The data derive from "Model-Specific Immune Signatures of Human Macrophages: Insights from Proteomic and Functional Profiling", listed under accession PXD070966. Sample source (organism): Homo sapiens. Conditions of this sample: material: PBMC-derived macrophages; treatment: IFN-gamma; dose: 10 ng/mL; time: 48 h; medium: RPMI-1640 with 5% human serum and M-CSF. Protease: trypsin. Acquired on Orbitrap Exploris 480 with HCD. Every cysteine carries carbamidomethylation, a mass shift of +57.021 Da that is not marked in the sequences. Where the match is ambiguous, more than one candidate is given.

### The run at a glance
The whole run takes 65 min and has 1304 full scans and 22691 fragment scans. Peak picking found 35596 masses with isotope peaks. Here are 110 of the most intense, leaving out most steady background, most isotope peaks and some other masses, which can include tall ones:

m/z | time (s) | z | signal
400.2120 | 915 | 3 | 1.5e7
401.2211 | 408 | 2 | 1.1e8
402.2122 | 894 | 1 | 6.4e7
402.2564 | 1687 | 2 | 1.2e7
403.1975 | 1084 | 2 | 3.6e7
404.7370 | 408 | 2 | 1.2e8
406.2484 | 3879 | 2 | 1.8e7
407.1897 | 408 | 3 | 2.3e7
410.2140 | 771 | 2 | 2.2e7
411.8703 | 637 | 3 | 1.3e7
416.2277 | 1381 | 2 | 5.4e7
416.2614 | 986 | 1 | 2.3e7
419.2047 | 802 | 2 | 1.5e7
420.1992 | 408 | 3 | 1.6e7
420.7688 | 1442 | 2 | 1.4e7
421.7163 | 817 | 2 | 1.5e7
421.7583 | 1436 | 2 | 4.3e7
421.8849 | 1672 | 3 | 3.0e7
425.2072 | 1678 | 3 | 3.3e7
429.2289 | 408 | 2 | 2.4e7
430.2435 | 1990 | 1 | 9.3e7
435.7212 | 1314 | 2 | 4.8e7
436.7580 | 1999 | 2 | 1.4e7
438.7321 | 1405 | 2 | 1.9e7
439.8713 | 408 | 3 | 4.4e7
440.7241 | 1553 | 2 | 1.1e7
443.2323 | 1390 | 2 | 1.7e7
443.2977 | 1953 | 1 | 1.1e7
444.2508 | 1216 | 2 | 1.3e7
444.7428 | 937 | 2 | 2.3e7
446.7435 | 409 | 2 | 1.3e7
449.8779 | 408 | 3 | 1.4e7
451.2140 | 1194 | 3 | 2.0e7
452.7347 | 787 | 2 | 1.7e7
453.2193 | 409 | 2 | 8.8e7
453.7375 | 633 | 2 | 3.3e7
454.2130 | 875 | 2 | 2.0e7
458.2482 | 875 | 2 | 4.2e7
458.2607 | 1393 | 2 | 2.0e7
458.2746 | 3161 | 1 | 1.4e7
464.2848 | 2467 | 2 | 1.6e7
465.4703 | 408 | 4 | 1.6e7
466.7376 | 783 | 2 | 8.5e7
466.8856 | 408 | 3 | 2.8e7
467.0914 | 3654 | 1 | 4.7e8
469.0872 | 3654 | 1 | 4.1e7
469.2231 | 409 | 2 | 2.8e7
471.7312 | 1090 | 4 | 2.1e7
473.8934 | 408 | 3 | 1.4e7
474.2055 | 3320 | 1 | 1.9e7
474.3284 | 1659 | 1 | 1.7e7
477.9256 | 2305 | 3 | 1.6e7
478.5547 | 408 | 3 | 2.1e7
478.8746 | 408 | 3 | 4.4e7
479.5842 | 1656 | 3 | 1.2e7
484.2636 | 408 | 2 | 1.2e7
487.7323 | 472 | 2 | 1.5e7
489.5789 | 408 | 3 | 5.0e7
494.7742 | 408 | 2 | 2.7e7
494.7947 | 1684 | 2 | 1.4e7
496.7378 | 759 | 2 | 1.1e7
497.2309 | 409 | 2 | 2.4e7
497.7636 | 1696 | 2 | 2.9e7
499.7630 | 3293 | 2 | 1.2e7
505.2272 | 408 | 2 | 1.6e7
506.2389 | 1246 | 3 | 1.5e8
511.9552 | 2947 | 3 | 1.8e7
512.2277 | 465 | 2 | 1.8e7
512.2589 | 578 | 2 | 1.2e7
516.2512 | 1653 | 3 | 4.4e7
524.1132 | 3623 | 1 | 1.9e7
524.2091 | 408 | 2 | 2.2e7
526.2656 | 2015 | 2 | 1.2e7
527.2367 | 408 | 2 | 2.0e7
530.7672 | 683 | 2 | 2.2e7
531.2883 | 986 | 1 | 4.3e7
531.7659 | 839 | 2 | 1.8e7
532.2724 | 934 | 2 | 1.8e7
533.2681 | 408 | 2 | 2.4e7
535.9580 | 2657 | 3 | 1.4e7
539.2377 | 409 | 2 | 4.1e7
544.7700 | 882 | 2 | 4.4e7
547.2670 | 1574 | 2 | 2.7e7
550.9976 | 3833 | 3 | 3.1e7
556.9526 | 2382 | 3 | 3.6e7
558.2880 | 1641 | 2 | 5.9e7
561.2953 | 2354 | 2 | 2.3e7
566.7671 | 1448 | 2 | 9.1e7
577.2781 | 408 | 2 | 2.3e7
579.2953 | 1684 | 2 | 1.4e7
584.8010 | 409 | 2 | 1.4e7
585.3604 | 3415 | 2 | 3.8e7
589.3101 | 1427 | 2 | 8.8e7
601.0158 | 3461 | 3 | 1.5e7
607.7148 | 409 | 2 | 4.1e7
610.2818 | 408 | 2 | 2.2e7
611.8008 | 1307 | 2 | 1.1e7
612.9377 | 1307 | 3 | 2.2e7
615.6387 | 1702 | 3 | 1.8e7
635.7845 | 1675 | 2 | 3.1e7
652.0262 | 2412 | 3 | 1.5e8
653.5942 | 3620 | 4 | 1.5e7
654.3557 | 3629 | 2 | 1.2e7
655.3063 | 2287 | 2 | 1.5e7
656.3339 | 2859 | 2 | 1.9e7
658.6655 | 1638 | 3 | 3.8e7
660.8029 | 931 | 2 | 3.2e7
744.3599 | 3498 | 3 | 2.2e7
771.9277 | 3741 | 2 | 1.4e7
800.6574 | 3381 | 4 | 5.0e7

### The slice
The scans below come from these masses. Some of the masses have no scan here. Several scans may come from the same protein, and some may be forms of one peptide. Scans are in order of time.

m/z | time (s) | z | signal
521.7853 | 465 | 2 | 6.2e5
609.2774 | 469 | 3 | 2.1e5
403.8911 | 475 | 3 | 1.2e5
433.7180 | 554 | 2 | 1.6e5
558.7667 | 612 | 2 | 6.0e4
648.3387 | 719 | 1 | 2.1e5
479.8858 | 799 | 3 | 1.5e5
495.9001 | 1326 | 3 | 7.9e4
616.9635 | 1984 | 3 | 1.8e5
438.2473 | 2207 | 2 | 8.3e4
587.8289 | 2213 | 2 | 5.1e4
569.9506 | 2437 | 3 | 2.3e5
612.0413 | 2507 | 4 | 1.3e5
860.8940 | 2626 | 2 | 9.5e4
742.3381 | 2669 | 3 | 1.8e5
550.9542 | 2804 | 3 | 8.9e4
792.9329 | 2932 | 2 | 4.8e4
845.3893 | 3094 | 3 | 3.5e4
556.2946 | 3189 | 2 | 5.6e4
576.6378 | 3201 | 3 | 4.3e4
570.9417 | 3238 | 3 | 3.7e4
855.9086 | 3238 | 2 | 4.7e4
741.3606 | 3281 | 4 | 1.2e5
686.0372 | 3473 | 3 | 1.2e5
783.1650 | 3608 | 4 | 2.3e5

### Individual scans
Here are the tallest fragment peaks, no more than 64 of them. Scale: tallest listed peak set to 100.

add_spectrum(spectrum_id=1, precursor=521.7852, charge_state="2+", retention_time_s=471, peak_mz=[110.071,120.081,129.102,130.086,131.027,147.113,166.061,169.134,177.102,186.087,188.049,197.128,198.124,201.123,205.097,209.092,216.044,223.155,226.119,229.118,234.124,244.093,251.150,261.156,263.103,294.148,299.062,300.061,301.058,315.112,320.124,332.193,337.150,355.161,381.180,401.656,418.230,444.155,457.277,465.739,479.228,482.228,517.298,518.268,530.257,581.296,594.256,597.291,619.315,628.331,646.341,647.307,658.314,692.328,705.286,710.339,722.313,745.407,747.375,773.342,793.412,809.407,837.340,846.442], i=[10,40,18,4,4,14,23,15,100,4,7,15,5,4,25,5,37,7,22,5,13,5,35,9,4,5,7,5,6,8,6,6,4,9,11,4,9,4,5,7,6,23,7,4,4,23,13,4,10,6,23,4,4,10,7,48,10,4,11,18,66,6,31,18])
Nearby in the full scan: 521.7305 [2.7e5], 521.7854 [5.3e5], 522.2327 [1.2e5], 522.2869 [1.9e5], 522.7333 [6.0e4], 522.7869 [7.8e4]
Interpreted peaks: 518.268 [y5], 619.315 [y6 +T], 747.375 [y7 +Q], 846.442 [y8 +V], 197.128 [b2 +PV], 169.134 [a2]
First choice: PVVQTTGNAR
Confidence: 60%
Competing matches: other (40%)
Protein: Neutral cholesterol ester hydrolase 1 (NCEH1, Q6PIU2), if the peptide is right

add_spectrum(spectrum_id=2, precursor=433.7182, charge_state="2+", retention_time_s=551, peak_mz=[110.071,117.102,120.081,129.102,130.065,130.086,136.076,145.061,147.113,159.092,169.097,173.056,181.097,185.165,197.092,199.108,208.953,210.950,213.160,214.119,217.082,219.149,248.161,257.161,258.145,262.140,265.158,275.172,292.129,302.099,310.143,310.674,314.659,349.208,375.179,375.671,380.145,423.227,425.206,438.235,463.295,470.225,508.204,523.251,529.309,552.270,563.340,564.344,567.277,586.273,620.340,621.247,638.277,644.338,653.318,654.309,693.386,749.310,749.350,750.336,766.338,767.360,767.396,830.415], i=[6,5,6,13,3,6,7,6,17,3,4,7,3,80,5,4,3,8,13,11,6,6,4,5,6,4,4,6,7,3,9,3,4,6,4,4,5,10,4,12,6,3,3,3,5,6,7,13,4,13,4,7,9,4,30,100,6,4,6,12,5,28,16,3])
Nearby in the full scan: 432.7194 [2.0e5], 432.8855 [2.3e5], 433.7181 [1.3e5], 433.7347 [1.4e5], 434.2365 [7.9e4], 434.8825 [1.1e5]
Interpreted peaks: 147.113 [y1 +K], 310.143 [y2 +M[Dioxidation]], 423.227 [y3 +L], 552.270 [y4 +E], 653.318 [y5 +T], 767.360 [y6 +N], 214.119 [b2 +VN], 129.102 [y1-H2O], 130.086 [y1-NH3], 749.350 [y6-H2O], 750.336 [y6-NH3], 375.179 [y6-H2O^2+], 375.671 [y6-NH3^2+], 197.092 [b2-NH3], 425.206 [prec-NH3^2+]
First choice: VNTELM[Dioxidation]K
Confidence: 90%
Protein: Tripeptidyl-peptidase 1 (TPP1, O14773)

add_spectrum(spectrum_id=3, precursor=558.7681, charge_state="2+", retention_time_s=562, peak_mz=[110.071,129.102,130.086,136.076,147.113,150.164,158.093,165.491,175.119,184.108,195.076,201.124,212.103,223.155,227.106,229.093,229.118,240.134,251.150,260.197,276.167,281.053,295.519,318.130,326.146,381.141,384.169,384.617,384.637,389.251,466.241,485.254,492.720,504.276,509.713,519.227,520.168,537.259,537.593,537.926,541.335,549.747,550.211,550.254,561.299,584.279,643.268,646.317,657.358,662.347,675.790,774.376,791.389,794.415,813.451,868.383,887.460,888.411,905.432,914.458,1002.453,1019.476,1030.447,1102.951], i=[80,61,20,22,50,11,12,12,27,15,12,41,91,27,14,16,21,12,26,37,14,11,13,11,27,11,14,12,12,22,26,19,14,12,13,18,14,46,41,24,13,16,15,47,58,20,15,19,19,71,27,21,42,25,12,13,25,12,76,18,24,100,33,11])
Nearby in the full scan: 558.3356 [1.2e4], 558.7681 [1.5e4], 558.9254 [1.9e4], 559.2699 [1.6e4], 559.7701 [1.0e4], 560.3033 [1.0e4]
Interpreted peaks: 175.119 [y1 +R], 276.167 [y2 +T], 389.251 [y3 +I], 504.276 [y4 +D], 561.299 [y5 +G], 662.347 [y6 +T], 791.389 [y7 +E], 905.432 [y8 +N], 1019.476 [y9 +N], 212.103 [b2 +PN], 326.146 [b3 +N], 158.093 [y1-NH3], 888.411 [y8-NH3], 1002.453 [y9-NH3], 195.076 [b2-NH3], 184.108 [a2], 550.254 [prec-NH3^2+]
First choice: PNNETGDITR
Confidence: 99%
Protein: Zinc finger FYVE domain-containing protein 16 (ZFYVE16, Q7Z3T8)

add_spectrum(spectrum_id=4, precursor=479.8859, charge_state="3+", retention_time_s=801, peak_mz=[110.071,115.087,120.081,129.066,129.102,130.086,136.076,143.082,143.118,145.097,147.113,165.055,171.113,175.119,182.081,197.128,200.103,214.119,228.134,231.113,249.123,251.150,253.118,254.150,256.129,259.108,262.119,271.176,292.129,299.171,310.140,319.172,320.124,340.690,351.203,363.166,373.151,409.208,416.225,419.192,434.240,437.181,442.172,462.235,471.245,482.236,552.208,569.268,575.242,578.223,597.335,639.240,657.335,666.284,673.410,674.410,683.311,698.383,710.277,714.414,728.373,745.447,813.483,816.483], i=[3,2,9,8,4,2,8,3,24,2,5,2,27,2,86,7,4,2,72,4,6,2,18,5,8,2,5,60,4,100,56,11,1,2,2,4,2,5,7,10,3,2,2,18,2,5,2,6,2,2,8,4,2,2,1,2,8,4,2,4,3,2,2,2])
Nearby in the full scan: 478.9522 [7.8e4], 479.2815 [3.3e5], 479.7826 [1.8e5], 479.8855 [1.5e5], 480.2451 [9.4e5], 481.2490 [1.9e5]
Interpreted peaks: 175.119 [y1 +R], 437.181 [y3 +M[Oxidation]D], 552.208 [y4 +D], 639.240 [y5 +S], 320.124 [y5^2+], 710.277 [y6 +A], 657.335 [b6], 728.373 [b7 +A], 575.242 [y5-CH4SO], 145.097 [a2], 110.071 [H immonium], 136.076 [Y immonium]
First choice: TALHYAAASDM[Oxidation]DR
Confidence: 90%
Protein: Serine/threonine-protein phosphatase 6 regulatory ankyrin repeat subunit B (ANKRD44, Q8N8A2)
Probably co-isolated: EFNSYGSR/2 at m/z 480.21, with 319.172 [y3], 482.236 [y4], 569.268 [y5], 683.311 [y6]

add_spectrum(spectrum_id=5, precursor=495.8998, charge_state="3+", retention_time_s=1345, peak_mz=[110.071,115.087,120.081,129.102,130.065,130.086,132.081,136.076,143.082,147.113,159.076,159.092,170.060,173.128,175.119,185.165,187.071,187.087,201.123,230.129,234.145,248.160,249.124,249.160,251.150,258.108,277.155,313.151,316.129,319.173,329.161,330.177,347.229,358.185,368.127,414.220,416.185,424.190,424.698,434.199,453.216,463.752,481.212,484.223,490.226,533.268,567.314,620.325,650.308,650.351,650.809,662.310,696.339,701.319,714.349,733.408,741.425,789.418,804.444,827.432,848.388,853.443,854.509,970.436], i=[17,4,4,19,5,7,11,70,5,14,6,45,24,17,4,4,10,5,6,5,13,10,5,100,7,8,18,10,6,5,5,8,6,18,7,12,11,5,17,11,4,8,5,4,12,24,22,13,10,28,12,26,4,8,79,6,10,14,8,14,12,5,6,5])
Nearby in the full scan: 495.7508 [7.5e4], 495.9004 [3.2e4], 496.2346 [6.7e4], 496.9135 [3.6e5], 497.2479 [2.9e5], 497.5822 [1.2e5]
Interpreted peaks: 147.113 [y1 +K], 313.151 [y5^2+], 258.108 [b3 +EAG], 714.349 [b8], 129.102 [y1-H2O], 130.086 [y1-NH3], 277.155 [y2-NH3], 696.339 [b8-H2O], 490.226 [prec-NH3^3+], 120.081 [F immonium]
First choice: EAGLSNAAFESDFK
Confidence: 90%
Protein: Kinesin-like protein KIF18A (KIF18A, Q8NI77)
Probably co-isolated: YIM[Oxidation]GYISK/2 at m/z 495.75, with 234.145 [y2], 347.229 [y3], 424.190 [b3], 481.212 [b4], 567.314 [y5], 827.432 [y7]

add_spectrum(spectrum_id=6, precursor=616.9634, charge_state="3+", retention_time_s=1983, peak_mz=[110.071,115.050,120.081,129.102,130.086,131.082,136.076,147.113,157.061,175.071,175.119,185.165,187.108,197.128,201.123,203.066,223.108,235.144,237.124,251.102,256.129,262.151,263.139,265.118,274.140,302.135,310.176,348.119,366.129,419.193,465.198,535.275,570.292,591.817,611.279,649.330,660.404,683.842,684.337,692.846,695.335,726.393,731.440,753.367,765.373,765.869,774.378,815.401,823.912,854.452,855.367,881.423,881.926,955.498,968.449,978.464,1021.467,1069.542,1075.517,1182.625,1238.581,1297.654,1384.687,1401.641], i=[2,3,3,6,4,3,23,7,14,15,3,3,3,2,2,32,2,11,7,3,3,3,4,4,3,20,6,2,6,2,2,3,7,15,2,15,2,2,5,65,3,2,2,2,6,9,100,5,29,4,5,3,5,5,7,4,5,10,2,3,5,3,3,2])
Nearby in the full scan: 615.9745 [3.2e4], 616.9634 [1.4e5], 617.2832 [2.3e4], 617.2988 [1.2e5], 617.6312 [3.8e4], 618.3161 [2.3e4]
Interpreted peaks: 147.113 [y1 +K], 310.176 [y2 +Y], 237.124 [y3^2+ +Y], 570.292 [y4 +P], 726.393 [y5 +R], 854.452 [y6 +Q], 955.498 [y7 +T], 1069.542 [y8 +N], 535.275 [y8^2+], 1182.625 [y9 +L], 591.817 [y9^2+], 1297.654 [y10 +D], 649.330 [y10^2+], 1384.687 [y11 +S], 692.846 [y11^2+], 774.378 [y12^2+ +Y], 823.912 [y13^2+ +V], 881.423 [y14^2+ +D], 203.066 [b2 +SD], 302.135 [b3 +V], 465.198 [b4 +Y], 129.102 [y1-H2O], 130.086 [y1-NH3], 683.842 [y11-H2O^2+], 684.337 [y11-NH3^2+], 765.373 [y12-H2O^2+], 765.869 [y12-NH3^2+], 815.401 [y13-NH3^2+], 175.071 [a2], 274.140 [a3], 223.108 [int. YS-CO], 235.144 [int. VY-CO], 251.102 [int. YS], 263.139 [int. VY], 348.119 [int. YSD-H2O], 366.129 [int. YSD], 136.076 [Y immonium], 881.926 [y14^2+ 13C]
First choice: SDVYSDLNTQRPYYK
Confidence: 99%
Protein: TYRO protein tyrosine kinase-binding protein (TYROBP, O43914)

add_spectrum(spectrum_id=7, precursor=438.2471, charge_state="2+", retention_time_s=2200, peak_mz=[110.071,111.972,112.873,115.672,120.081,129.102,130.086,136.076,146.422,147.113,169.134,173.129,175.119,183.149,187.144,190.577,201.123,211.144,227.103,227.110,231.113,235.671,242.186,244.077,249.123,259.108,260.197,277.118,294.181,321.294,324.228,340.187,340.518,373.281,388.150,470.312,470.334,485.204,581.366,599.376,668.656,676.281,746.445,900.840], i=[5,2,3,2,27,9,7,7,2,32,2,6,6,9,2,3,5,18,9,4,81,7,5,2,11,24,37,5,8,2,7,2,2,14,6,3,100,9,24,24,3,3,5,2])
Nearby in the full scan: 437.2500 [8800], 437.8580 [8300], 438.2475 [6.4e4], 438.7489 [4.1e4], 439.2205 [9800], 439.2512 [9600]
Interpreted peaks: 147.113 [y1 +K], 260.197 [y2 +L], 373.281 [y3 +L], 470.334 [y4 +P], 235.671 [y4^2+], 599.376 [y5 +E], 746.445 [y6 +F], 277.118 [b2 +EF], 129.102 [y1-H2O], 130.086 [y1-NH3], 242.186 [y2-H2O], 581.366 [y5-H2O], 259.108 [b2-H2O], 388.150 [b3-H2O], 485.204 [b4-H2O], 249.123 [a2], 183.149 [int. PL-CO], 211.144 [int. PL], 227.103 [int. EP], 324.228 [int. PLL], 340.187 [int. EPL], 120.081 [F immonium]
First choice: EFEPLLK
Confidence: 99%
Protein: UDP-N-acetylhexosamine pyrophosphorylase-like protein 1 (UAP1L1, Q3KQV9)

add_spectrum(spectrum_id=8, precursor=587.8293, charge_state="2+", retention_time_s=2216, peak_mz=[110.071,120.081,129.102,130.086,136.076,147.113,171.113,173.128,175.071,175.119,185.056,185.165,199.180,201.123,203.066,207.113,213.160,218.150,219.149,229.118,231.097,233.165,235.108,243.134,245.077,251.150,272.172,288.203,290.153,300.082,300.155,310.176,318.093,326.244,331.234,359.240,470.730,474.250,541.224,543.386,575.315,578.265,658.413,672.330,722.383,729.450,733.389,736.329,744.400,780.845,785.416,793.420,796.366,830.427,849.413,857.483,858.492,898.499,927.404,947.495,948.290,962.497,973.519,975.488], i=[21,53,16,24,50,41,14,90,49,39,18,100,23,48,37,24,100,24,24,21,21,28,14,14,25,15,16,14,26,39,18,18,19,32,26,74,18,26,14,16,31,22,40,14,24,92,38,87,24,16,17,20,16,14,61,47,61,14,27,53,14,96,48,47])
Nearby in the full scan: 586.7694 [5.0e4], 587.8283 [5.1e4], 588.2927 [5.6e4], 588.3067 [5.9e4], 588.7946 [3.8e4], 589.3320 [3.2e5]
Interpreted peaks: 147.113 [y1 +K], 736.329 [y7], 849.413 [y8 +L], 962.497 [y9 +L], 213.160 [b2 +IV], 326.244 [b3 +L], 129.102 [y1-H2O], 130.086 [y1-NH3], 672.330 [y7-CH4SO], 785.416 [y8-CH4SO], 898.499 [y9-CH4SO], 185.165 [a2]
First choice: IVLLGDM[Oxidation]NVGK
Confidence: 90%
Protein: Ras-related protein Rab-20 (RAB20, Q9NX57)
Probably co-isolated: DSDEADLVLAK/2 at m/z 588.29, with 203.066 [b2], 218.150 [y2], 318.093 [b3], 331.234 [y3], 543.386 [y5], 658.413 [y6], 729.450 [y7], 858.492 [y8], 973.519 [y9]

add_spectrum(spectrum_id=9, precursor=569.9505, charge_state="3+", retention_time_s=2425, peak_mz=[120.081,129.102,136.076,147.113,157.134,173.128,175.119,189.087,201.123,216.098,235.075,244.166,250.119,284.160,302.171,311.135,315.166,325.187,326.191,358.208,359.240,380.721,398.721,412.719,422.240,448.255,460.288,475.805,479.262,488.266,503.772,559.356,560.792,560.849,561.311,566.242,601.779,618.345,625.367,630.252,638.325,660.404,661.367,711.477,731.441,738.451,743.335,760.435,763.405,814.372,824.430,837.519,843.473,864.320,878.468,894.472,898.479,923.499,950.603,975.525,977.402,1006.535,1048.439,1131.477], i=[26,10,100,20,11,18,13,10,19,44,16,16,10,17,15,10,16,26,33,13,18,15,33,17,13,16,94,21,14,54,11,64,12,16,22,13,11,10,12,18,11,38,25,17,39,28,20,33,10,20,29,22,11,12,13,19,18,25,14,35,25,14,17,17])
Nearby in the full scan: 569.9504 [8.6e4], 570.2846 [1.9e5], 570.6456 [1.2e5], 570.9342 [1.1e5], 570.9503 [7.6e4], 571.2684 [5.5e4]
Interpreted peaks: 175.119 [y1 +R], 359.240 [y3 +AL], 460.288 [y4 +T], 559.356 [y5 +V], 660.404 [y6 +T], 731.441 [y7 +A], 894.472 [y8 +M[Dioxidation]], 630.252 [b5], 743.335 [b6 +I], 814.372 [b7 +A], 977.402 [b8 +M[Dioxidation]], 1048.439 [b9 +A], 1131.477 [b10-H2O], 566.242 [b10-H2O^2+], 284.160 [int. TVT-H2O], 302.171 [int. TVT], 120.081 [F immonium]
First choice: FSHEEIAM[Dioxidation]ATVTALR
Confidence: 90%
Protein: Fructose-bisphosphate aldolase A (ALDOA, P04075)

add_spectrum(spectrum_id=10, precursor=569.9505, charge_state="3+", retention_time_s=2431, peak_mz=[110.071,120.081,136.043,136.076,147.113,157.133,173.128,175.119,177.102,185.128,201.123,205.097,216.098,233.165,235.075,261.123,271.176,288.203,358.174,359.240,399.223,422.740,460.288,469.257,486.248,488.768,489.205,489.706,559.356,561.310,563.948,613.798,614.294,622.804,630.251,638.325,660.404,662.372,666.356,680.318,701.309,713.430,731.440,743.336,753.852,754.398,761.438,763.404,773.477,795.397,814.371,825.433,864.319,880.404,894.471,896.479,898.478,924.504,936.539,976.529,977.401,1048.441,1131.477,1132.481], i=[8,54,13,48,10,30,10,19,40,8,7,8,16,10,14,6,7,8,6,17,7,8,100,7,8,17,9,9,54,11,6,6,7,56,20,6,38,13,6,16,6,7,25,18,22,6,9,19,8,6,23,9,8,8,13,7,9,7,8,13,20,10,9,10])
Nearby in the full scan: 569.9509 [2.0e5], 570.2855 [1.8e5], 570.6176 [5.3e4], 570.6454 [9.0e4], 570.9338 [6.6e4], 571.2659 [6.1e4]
Same precursor as scan 9 and at about the same time. Recurring here: scan 9's b9, y1, y3, y4, y5, y6, y7 and y8.
Interpreted peaks: 175.119 [y1 +R], 288.203 [y2 +L], 359.240 [y3 +A], 460.288 [y4 +T], 559.356 [y5 +V], 660.404 [y6 +T], 731.440 [y7 +A], 894.471 [y8 +M[Dioxidation]], 630.251 [b5], 743.336 [b6 +I], 814.371 [b7 +A], 977.401 [b8 +M[Dioxidation]], 489.205 [b8^2+], 1048.441 [b9 +A], 271.176 [y2-NH3], 713.430 [y7-H2O], 1131.477 [b10-H2O], 563.948 [prec-H2O^3+], 157.133 [int. IA-CO], 173.128 [int. TV-CO], 185.128 [int. IA], 201.123 [int. TV], 235.075 [int. AM[Dioxidation]], 110.071 [H immonium], 120.081 [F immonium], 489.706 [b8^2+ 13C], 1132.481 [b10-H2O 13C]
First choice: FSHEEIAM[Dioxidation]ATVTALR
Confidence: 90%
Protein: Fructose-bisphosphate aldolase A (ALDOA, P04075)

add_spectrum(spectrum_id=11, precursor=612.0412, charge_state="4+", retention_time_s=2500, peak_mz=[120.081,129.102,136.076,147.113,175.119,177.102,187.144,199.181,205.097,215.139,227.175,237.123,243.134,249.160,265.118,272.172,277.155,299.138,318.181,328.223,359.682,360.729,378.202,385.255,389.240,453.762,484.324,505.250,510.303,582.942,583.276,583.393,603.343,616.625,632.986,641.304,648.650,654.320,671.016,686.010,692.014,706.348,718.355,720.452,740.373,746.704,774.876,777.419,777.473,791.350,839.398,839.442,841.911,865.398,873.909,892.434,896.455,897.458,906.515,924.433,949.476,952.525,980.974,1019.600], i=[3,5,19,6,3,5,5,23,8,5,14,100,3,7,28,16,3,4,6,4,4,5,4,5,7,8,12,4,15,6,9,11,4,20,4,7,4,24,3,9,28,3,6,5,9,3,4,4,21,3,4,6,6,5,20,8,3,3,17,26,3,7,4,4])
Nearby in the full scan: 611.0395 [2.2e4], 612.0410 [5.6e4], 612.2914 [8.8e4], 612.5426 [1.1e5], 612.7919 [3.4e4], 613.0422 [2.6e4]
Interpreted peaks: no assignments
First choice: not identified

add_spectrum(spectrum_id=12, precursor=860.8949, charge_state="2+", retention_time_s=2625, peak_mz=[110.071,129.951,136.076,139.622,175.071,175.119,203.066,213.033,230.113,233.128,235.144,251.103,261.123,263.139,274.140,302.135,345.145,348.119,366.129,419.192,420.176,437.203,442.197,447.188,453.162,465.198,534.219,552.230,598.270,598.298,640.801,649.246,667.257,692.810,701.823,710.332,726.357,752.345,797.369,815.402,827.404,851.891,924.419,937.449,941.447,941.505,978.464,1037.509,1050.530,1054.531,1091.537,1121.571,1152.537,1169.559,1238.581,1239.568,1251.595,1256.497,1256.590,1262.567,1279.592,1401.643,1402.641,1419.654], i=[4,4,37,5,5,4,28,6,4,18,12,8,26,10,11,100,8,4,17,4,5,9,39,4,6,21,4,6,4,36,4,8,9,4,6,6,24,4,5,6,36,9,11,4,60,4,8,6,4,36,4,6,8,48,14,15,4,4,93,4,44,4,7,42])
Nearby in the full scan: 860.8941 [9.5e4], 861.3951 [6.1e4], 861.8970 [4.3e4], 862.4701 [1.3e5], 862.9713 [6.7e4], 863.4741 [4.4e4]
Relative to scan 6, the neutral mass is about 128.09 Da lighter. Recurring here: scan 6's b2, b3 and b4. Shifted by that mass: scan 6's y4 to 442.197 (y3 here), y5 to 598.298 (y4 here), y6 to 726.357 (y5 here), y7 to 827.404 (y6 here), y8 to 941.447 (y7 here).
Interpreted peaks: 345.145 [y2 +YY], 442.197 [y3 +P], 598.298 [y4 +R], 726.357 [y5 +Q], 827.404 [y6 +T], 941.447 [y7 +N], 1054.531 [y8 +L], 1169.559 [y9 +D], 1256.590 [y10 +S], 1419.654 [y11 +Y], 710.332 [y11^2+], 203.066 [b2 +SD], 302.135 [b3 +V], 465.198 [b4 +Y], 552.230 [b5 +S], 667.257 [b6 +D], 1279.592 [b11], 924.419 [y7-NH3], 1037.509 [y8-NH3], 1152.537 [y9-NH3], 1238.581 [y10-H2O], 1239.568 [y10-NH3], 1401.643 [y11-H2O], 701.823 [y11-NH3^2+], 447.188 [b4-H2O], 534.219 [b5-H2O], 649.246 [b6-H2O], 1262.567 [b11-NH3], 175.071 [a2], 274.140 [a3], 437.203 [a4], 1251.595 [a11], 851.891 [prec-H2O^2+], 230.113 [int. TQ], 233.128 [int. PY-CO], 235.144 [int. VY-CO], 251.103 [int. YS], 261.123 [int. PY], 263.139 [int. VY], 348.119 [int. YSD-H2O], 366.129 [int. YSD], 136.076 [Y immonium]
First choice: SDVYSDLNTQRPYY
Confidence: 99%
Protein: TYRO protein tyrosine kinase-binding protein (TYROBP, O43914)

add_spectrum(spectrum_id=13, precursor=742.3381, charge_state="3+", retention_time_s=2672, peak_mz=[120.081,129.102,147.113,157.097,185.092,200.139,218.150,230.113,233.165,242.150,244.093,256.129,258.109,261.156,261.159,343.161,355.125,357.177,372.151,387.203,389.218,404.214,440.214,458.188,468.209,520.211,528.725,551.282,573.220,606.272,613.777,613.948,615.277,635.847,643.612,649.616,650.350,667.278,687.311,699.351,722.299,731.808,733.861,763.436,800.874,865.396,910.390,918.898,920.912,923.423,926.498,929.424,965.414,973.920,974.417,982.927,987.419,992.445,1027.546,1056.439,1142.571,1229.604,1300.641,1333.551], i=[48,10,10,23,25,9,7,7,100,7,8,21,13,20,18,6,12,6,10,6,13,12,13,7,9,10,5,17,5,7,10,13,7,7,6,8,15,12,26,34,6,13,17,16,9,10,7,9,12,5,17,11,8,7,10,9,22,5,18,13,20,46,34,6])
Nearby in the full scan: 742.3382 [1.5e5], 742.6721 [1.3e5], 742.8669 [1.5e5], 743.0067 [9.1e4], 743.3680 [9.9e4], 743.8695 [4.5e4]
Interpreted peaks: no assignments
First choice: unknown

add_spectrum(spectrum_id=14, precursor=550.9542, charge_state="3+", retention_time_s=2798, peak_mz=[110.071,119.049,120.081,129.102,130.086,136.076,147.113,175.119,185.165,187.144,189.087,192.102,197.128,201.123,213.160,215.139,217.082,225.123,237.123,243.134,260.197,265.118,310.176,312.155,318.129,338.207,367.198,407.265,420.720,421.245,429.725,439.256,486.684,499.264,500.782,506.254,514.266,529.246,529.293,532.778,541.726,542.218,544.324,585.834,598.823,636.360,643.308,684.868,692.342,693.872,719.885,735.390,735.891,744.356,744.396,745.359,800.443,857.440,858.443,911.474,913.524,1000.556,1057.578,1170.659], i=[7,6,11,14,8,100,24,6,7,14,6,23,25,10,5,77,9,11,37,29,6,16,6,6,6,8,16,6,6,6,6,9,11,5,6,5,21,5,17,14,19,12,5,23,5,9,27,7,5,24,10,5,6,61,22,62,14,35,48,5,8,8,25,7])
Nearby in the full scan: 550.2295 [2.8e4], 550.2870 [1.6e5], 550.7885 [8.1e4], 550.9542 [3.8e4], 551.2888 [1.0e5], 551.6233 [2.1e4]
Interpreted peaks: 147.113 [y1 +K], 260.197 [y2 +L], 407.265 [y3 +F], 544.324 [y4 +H], 800.443 [y6 +QQ], 913.524 [y7 +I], 1000.556 [y8 +S], 500.782 [y8^2+], 1057.578 [y9 +G], 529.293 [y9^2+], 1170.659 [y10 +L], 585.834 [y10^2+], 636.360 [y11^2+ +T], 693.872 [y12^2+ +D], 744.396 [y13^2+ +T], 265.118 [b2 +YT], 129.102 [y1-H2O], 130.086 [y1-NH3], 684.868 [y12-H2O^2+], 735.390 [y13-H2O^2+], 744.356 [b13-NH3^2+], 237.123 [a2], 187.144 [int. TL-CO], 189.087 [int. TD-CO], 197.128 [int. TL-H2O], 201.123 [int. SI], 215.139 [int. TL], 217.082 [int. TD], 318.129 [int. TDT], 110.071 [H immonium], 120.081 [F immonium], 136.076 [Y immonium], 735.891 [y13-H2O^2+ 13C]
First choice: YTDTLGSIQQHFLK
Confidence: 99%
Protein: Proto-oncogene vav (VAV1, P15498)

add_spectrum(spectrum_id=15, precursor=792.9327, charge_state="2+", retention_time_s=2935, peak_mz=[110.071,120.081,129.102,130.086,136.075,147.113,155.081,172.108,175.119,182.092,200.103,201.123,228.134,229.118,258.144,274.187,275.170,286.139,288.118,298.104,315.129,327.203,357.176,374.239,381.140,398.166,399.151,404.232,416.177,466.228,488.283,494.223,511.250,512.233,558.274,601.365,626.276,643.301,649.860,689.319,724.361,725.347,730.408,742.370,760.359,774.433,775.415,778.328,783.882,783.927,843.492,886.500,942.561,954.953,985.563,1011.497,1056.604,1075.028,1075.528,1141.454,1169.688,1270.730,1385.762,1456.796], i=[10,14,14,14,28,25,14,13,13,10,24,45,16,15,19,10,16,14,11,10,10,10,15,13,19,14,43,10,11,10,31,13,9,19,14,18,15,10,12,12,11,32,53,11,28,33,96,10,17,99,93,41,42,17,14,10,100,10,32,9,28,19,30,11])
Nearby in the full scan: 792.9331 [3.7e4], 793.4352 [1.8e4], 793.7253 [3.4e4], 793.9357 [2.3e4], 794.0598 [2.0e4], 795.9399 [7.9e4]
Interpreted peaks: 147.113 [y1 +K], 275.170 [y2 +Q], 374.239 [y3 +V], 488.283 [y4 +N], 601.365 [y5 +L], 730.408 [y6 +E], 843.492 [y7 +I], 942.561 [y8 +V], 1056.604 [y9 +N], 1169.688 [y10 +L], 1270.730 [y11 +T], 1385.762 [y12 +D], 1456.796 [y13 +A], 200.103 [b2 +QA], 315.129 [b3 +D], 416.177 [b4 +T], 643.301 [b6 +LN], 742.370 [b7 +V], 129.102 [y1-H2O], 130.086 [y1-NH3], 258.144 [y2-NH3], 182.092 [b2-H2O], 298.104 [b3-NH3], 398.166 [b4-H2O], 399.151 [b4-NH3], 511.250 [b5-H2O], 512.233 [b5-NH3], 626.276 [b6-NH3], 724.361 [b7-H2O], 725.347 [b7-NH3], 172.108 [a2], 783.927 [prec-H2O^2+], 228.134 [int. LN], 288.118 [int. ADT], 327.203 [int. LNV], 357.176 [int. ELN]
First choice: QADTLNVIELNVQK
Confidence: 99%
Protein: Syntaxin-11 (STX11, O75558)

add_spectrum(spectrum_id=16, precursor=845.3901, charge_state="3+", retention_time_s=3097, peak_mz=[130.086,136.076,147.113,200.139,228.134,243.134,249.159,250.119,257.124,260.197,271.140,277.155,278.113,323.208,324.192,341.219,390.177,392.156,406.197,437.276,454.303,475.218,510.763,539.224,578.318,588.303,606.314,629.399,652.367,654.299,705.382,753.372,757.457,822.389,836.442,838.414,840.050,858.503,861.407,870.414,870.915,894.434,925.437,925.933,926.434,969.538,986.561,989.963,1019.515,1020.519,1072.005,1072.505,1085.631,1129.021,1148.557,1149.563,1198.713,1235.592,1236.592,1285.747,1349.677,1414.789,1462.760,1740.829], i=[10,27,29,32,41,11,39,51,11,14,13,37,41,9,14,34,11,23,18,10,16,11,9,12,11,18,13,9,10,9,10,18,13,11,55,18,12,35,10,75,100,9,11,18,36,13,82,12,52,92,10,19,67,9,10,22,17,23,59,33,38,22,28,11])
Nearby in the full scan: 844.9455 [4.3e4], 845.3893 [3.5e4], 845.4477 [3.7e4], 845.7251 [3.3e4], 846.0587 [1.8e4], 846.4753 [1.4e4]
Interpreted peaks: 147.113 [y1 +K], 870.414 [y16^2+], 1072.005 [y19^2+ +FQQ], 1129.021 [y20^2+ +N], 278.113 [b2 +NY], 392.156 [b3 +N], 539.224 [b4 +F], 130.086 [y1-NH3], 838.414 [y16-CH4SO^2+], 861.407 [y16-H2O^2+], 925.437 [y17-H2O^2+], 925.933 [y17-NH3^2+], 989.963 [y18-NH3^2+], 250.119 [a2], 390.177 [int. NFQ], 136.076 [Y immonium], 870.915 [y16^2+ 13C], 926.434 [y17-NH3^2+ 13C], 1072.505 [y19^2+ 13C]
First choice: NYNFQQPGFTSGTGHFTAM[Oxidation]VWK
Confidence: 60%
Competing matches: other (40%)
Protein: Golgi-associated plant pathogenesis-related protein 1 (GLIPR2, Q9H4G4), if the peptide is right
Probably co-isolated: YLESLVQTQQQLIK/2 at m/z 845.97, with 260.197 [y2], 277.155 [b2], 406.197 [b3], 606.314 [b5], 629.399 [y5], 705.382 [b6], 757.457 [y6], 858.503 [y7], 986.561 [y8], 1085.631 [y9], 1198.713 [y10], 1285.747 [y11], 1414.789 [y12]

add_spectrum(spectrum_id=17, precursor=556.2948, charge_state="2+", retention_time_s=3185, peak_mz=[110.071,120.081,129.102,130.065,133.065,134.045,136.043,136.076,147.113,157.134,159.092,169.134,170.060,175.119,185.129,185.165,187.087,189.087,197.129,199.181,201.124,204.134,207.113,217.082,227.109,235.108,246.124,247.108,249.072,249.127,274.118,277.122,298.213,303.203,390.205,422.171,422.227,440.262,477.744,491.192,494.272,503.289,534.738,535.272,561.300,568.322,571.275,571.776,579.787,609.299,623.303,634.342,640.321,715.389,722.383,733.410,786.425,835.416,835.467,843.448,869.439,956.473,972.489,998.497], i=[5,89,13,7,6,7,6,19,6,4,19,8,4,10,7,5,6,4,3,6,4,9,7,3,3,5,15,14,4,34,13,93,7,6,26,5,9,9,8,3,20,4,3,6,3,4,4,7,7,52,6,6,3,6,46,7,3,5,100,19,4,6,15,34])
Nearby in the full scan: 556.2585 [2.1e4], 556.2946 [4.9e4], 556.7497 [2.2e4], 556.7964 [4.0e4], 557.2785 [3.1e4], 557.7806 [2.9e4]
Interpreted peaks: 175.119 [y1 +R], 494.272 [y4 +ATF], 609.299 [y5 +D], 722.383 [y6 +L], 835.467 [y7 +L], 998.497 [y8 +M[Dioxidation]], 277.122 [b2 +LM[Dioxidation]], 390.205 [b3 +L], 503.289 [b4 +L], 249.127 [a2], 120.081 [F immonium]
First choice: LM[Dioxidation]LLDATFR
Confidence: 90%
Protein: Neutral cholesterol ester hydrolase 1 (NCEH1, Q6PIU2)

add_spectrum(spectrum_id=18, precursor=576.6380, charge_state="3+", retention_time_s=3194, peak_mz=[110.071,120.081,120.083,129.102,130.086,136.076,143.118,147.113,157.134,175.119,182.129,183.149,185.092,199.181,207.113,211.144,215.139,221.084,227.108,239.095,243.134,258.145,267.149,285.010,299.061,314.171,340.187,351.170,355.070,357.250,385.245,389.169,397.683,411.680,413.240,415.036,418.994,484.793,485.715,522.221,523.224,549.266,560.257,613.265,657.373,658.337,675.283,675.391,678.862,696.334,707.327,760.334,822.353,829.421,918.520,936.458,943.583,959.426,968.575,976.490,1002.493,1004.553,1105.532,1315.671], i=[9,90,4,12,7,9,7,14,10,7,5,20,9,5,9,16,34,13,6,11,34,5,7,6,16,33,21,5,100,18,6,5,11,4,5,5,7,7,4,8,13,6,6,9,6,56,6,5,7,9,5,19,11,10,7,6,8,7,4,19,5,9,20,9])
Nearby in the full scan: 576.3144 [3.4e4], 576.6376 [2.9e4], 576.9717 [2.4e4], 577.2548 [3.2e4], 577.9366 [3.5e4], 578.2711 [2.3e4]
Interpreted peaks: 147.113 [y1 +K], 357.250 [y3 +PL], 657.373 [y5 +YH], 829.421 [y7 +GD], 976.490 [y8 +F], 1105.532 [y9 +E], 1315.671 [y11 +PL], 658.337 [y11^2+], 243.134 [b2 +LE], 314.171 [b3 +A], 413.240 [b4 +V], 129.102 [y1-H2O], 130.086 [y1-NH3], 215.139 [a2], 385.245 [a4], 183.149 [int. PL-CO], 211.144 [int. PL], 340.187 [int. PLE], 110.071 [H immonium], 120.081 [F immonium], 136.076 [Y immonium]
First choice: LEAVPLEFGDYHPLK
Confidence: 99%
Protein: VPS35 endosomal protein-sorting factor-like (VPS35L, Q7Z3J2)

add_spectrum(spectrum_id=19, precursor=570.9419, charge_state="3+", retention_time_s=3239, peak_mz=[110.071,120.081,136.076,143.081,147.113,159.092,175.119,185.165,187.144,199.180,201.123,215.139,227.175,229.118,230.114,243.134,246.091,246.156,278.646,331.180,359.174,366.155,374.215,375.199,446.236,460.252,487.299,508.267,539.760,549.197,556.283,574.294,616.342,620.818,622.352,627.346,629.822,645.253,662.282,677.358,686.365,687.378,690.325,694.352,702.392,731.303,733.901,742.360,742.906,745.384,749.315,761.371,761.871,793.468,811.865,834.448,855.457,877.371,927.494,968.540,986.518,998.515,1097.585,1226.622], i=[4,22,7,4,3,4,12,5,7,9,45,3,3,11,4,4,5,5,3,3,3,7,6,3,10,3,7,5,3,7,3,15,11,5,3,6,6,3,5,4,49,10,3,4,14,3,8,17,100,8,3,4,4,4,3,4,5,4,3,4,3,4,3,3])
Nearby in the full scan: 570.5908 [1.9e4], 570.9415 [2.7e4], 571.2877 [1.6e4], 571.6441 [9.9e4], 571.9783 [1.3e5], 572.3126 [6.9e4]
Interpreted peaks: 175.119 [y1 +R], 375.199 [y3 +AE], 446.236 [y4 +A], 574.294 [y5 +Q], 687.378 [y6 +L], 834.448 [y7 +F], 549.197 [b4], 662.282 [b5 +I], 749.315 [b6 +S], 877.371 [b7 +Q], 556.283 [y5-H2O], 278.646 [y5-H2O^2+], 645.253 [b5-NH3], 731.303 [b6-H2O], 120.081 [F immonium]
First choice: QM[Dioxidation]EQISQFLQAAER
Confidence: 85%
Competing matches: other (15%)
Protein: Transgelin-2 (TAGLN2, P37802)

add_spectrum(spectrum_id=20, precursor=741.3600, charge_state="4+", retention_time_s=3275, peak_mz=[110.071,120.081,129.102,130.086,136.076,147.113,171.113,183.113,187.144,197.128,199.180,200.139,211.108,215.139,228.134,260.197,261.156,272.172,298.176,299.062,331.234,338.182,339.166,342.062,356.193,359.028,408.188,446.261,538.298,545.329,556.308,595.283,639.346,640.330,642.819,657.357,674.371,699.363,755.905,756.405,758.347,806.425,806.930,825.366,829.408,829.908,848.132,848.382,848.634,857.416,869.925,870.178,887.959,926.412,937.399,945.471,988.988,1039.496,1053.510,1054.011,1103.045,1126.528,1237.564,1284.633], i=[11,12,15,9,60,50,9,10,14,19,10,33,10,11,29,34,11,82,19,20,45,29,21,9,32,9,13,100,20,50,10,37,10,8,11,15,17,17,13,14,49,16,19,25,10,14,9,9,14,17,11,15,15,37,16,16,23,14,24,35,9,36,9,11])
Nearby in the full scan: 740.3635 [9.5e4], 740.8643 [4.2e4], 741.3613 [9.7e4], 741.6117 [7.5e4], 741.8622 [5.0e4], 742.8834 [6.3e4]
Interpreted peaks: 147.113 [y1 +K], 261.156 [y2 +N], 1284.633 [y11], 642.819 [y11^2+], 699.363 [y12^2+ +L], 755.905 [y13^2+ +L], 806.425 [y14^2+ +T], 887.959 [y15^2+ +Y], 945.471 [y16^2+ +D], 988.988 [y17^2+ +S], 1053.510 [y18^2+ +E], 1103.045 [y19^2+ +V], 595.283 [b5], 758.347 [b6 +Y], 857.416 [b7 +V], 129.102 [y1-H2O], 130.086 [y1-NH3], 110.071 [H immonium], 136.076 [Y immonium], 756.405 [y13^2+ 13C], 806.930 [y14^2+ 13C], 1054.011 [y18^2+ 13C]
First choice: HTLDQYVESDYTLLYLHHGLTSDNK
Confidence: 99%
Protein: Rho GTPase-activating protein 1 (ARHGAP1, Q07960)

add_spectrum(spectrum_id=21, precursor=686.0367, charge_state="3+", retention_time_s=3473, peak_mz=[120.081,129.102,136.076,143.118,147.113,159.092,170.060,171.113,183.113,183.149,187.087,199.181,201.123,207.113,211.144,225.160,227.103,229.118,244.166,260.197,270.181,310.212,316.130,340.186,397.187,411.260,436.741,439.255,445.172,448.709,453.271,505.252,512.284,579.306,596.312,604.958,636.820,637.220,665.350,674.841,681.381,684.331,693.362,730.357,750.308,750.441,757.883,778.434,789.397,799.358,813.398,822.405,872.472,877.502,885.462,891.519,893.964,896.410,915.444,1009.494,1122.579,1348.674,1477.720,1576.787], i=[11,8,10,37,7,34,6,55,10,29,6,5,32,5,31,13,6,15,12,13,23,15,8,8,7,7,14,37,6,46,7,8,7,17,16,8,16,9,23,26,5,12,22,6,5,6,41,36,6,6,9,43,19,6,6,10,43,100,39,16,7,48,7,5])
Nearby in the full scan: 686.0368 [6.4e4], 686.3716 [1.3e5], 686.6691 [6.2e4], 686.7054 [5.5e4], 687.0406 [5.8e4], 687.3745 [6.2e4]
Interpreted peaks: 147.113 [y1 +K], 260.197 [y2 +L], 512.284 [y4 +HD], 684.331 [y6 +GD], 799.358 [y7 +D], 896.410 [y8 +P], 448.709 [y8^2+], 1009.494 [y9 +L], 505.252 [y9^2+], 1122.579 [y10 +I], 1348.674 [y12 +PE], 674.841 [y12^2+], 1477.720 [y13 +E], 1576.787 [y14 +V], 893.964 [y16^2+ +PI], 596.312 [y16^3+], 171.113 [b2 +GI], 270.181 [b3 +V], 129.102 [y1-H2O], 730.357 [y13-H2O^2+], 143.118 [a2], 183.149 [int. PI-CO], 201.123 [int. VE-CO], 211.144 [int. PI], 227.103 [int. EP], 229.118 [int. VE], 310.212 [int. IVP], 340.186 [int. PEI], 439.255 [int. PIVE], 453.271 [int. PEIL], 637.220 [int. PDGDHD], 665.350 [int. PIVEPE]
First choice: GIVPIVEPEILPDGDHDLK
Confidence: 99%
Protein: Fructose-bisphosphate aldolase A (ALDOA, P04075) (or a close relative)

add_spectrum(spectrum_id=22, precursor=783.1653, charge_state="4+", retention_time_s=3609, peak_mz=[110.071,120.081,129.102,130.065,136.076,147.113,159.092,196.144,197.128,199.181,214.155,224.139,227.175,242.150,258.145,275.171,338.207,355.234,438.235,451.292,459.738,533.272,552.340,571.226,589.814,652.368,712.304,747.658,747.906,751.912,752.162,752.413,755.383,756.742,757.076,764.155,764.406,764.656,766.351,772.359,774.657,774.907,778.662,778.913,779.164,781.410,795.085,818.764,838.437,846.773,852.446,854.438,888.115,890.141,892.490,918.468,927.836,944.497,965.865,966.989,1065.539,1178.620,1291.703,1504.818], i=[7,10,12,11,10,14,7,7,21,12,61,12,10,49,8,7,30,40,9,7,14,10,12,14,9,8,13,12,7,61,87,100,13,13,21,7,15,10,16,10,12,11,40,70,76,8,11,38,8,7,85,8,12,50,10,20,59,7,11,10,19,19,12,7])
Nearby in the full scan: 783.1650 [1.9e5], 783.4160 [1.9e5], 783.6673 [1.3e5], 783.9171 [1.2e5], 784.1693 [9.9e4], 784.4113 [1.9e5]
Interpreted peaks: 147.113 [y1 +K], 275.171 [y2 +Q], 438.235 [y3 +Y], 652.368 [y5 +TL], 781.410 [y6 +E], 918.468 [y7 +H], 459.738 [y7^2+], 1065.539 [y8 +F], 533.272 [y8^2+], 1178.620 [y9 +L], 589.814 [y9^2+], 1291.703 [y10 +I], 1504.818 [y13 +GGV], 854.438 [y22^3+], 888.115 [y23^3+ +T], 242.150 [b2 +QL], 355.234 [b3 +L], 129.102 [y1-H2O], 258.145 [y2-NH3], 224.139 [b2-H2O], 338.207 [b3-NH3], 451.292 [b4-NH3], 552.340 [b5-NH3], 852.446 [b8-H2O], 214.155 [a2], 778.662 [prec-H2O^4+], 778.913 [prec-NH3^4+], 199.181 [int. LL-CO], 227.175 [int. LL], 110.071 [H immonium], 120.081 [F immonium], 136.076 [Y immonium], 779.164 [prec-NH3^4+ 13C]
First choice: QLLLTADDRVNP[Oxidation]CIGGVILFHETLYQK
Confidence: 65%
Competing matches: other (35%)
Protein: Fructose-bisphosphate aldolase A (ALDOA, P04075), if the peptide is right

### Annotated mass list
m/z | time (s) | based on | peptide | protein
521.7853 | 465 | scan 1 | PVVQTTGNAR (uncertain) | NCEH1, if the peptide is right
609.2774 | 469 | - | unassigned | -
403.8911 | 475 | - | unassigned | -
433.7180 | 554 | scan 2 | VNTELM[Dioxidation]K | TPP1
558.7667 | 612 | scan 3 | PNNETGDITR | ZFYVE16
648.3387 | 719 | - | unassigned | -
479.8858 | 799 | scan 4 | TALHYAAASDM[Oxidation]DR | ANKRD44
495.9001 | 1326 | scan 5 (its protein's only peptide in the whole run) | EAGLSNAAFESDFK | KIF18A (rests on one peptide)
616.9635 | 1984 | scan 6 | SDVYSDLNTQRPYYK | TYROBP
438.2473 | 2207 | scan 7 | EFEPLLK | UAP1L1
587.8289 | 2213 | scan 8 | IVLLGDM[Oxidation]NVGK | RAB20
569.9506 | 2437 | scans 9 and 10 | FSHEEIAM[Dioxidation]ATVTALR | ALDOA
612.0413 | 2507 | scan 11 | unassigned | -
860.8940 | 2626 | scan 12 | SDVYSDLNTQRPYY | TYROBP
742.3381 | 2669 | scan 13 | unassigned | -
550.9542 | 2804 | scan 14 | YTDTLGSIQQHFLK | VAV1
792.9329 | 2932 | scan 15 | QADTLNVIELNVQK | STX11
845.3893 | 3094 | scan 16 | NYNFQQPGFTSGTGHFTAM[Oxidation]VWK (uncertain) | GLIPR2, if the peptide is right
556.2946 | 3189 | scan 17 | LM[Dioxidation]LLDATFR | NCEH1
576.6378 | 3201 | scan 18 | LEAVPLEFGDYHPLK | VPS35L
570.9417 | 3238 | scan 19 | QM[Dioxidation]EQISQFLQAAER | TAGLN2
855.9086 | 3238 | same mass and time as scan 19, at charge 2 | QM[Dioxidation]EQISQFLQAAER | TAGLN2
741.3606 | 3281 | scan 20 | HTLDQYVESDYTLLYLHHGLTSDNK | ARHGAP1
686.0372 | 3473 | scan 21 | GIVPIVEPEILPDGDHDLK | ALDOA (or a close relative)
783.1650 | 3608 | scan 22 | QLLLTADDRVNP[Oxidation]CIGGVILFHETLYQK (uncertain) | ALDOA, if the peptide is right

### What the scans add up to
- Scans 6 and 12: 2 peptides of TYRO protein tyrosine kinase-binding protein (TYROBP, O43914). These scans cover residues 99-113 of its 113 residues.
- Scans 9, 10 and 21: 2 peptides of Fructose-bisphosphate aldolase A (ALDOA, P04075). These scans cover residues 182-200 and 244-258 of its 364 residues. 1 of the peptides could also come from a close relative. Scan 22 may belong here too.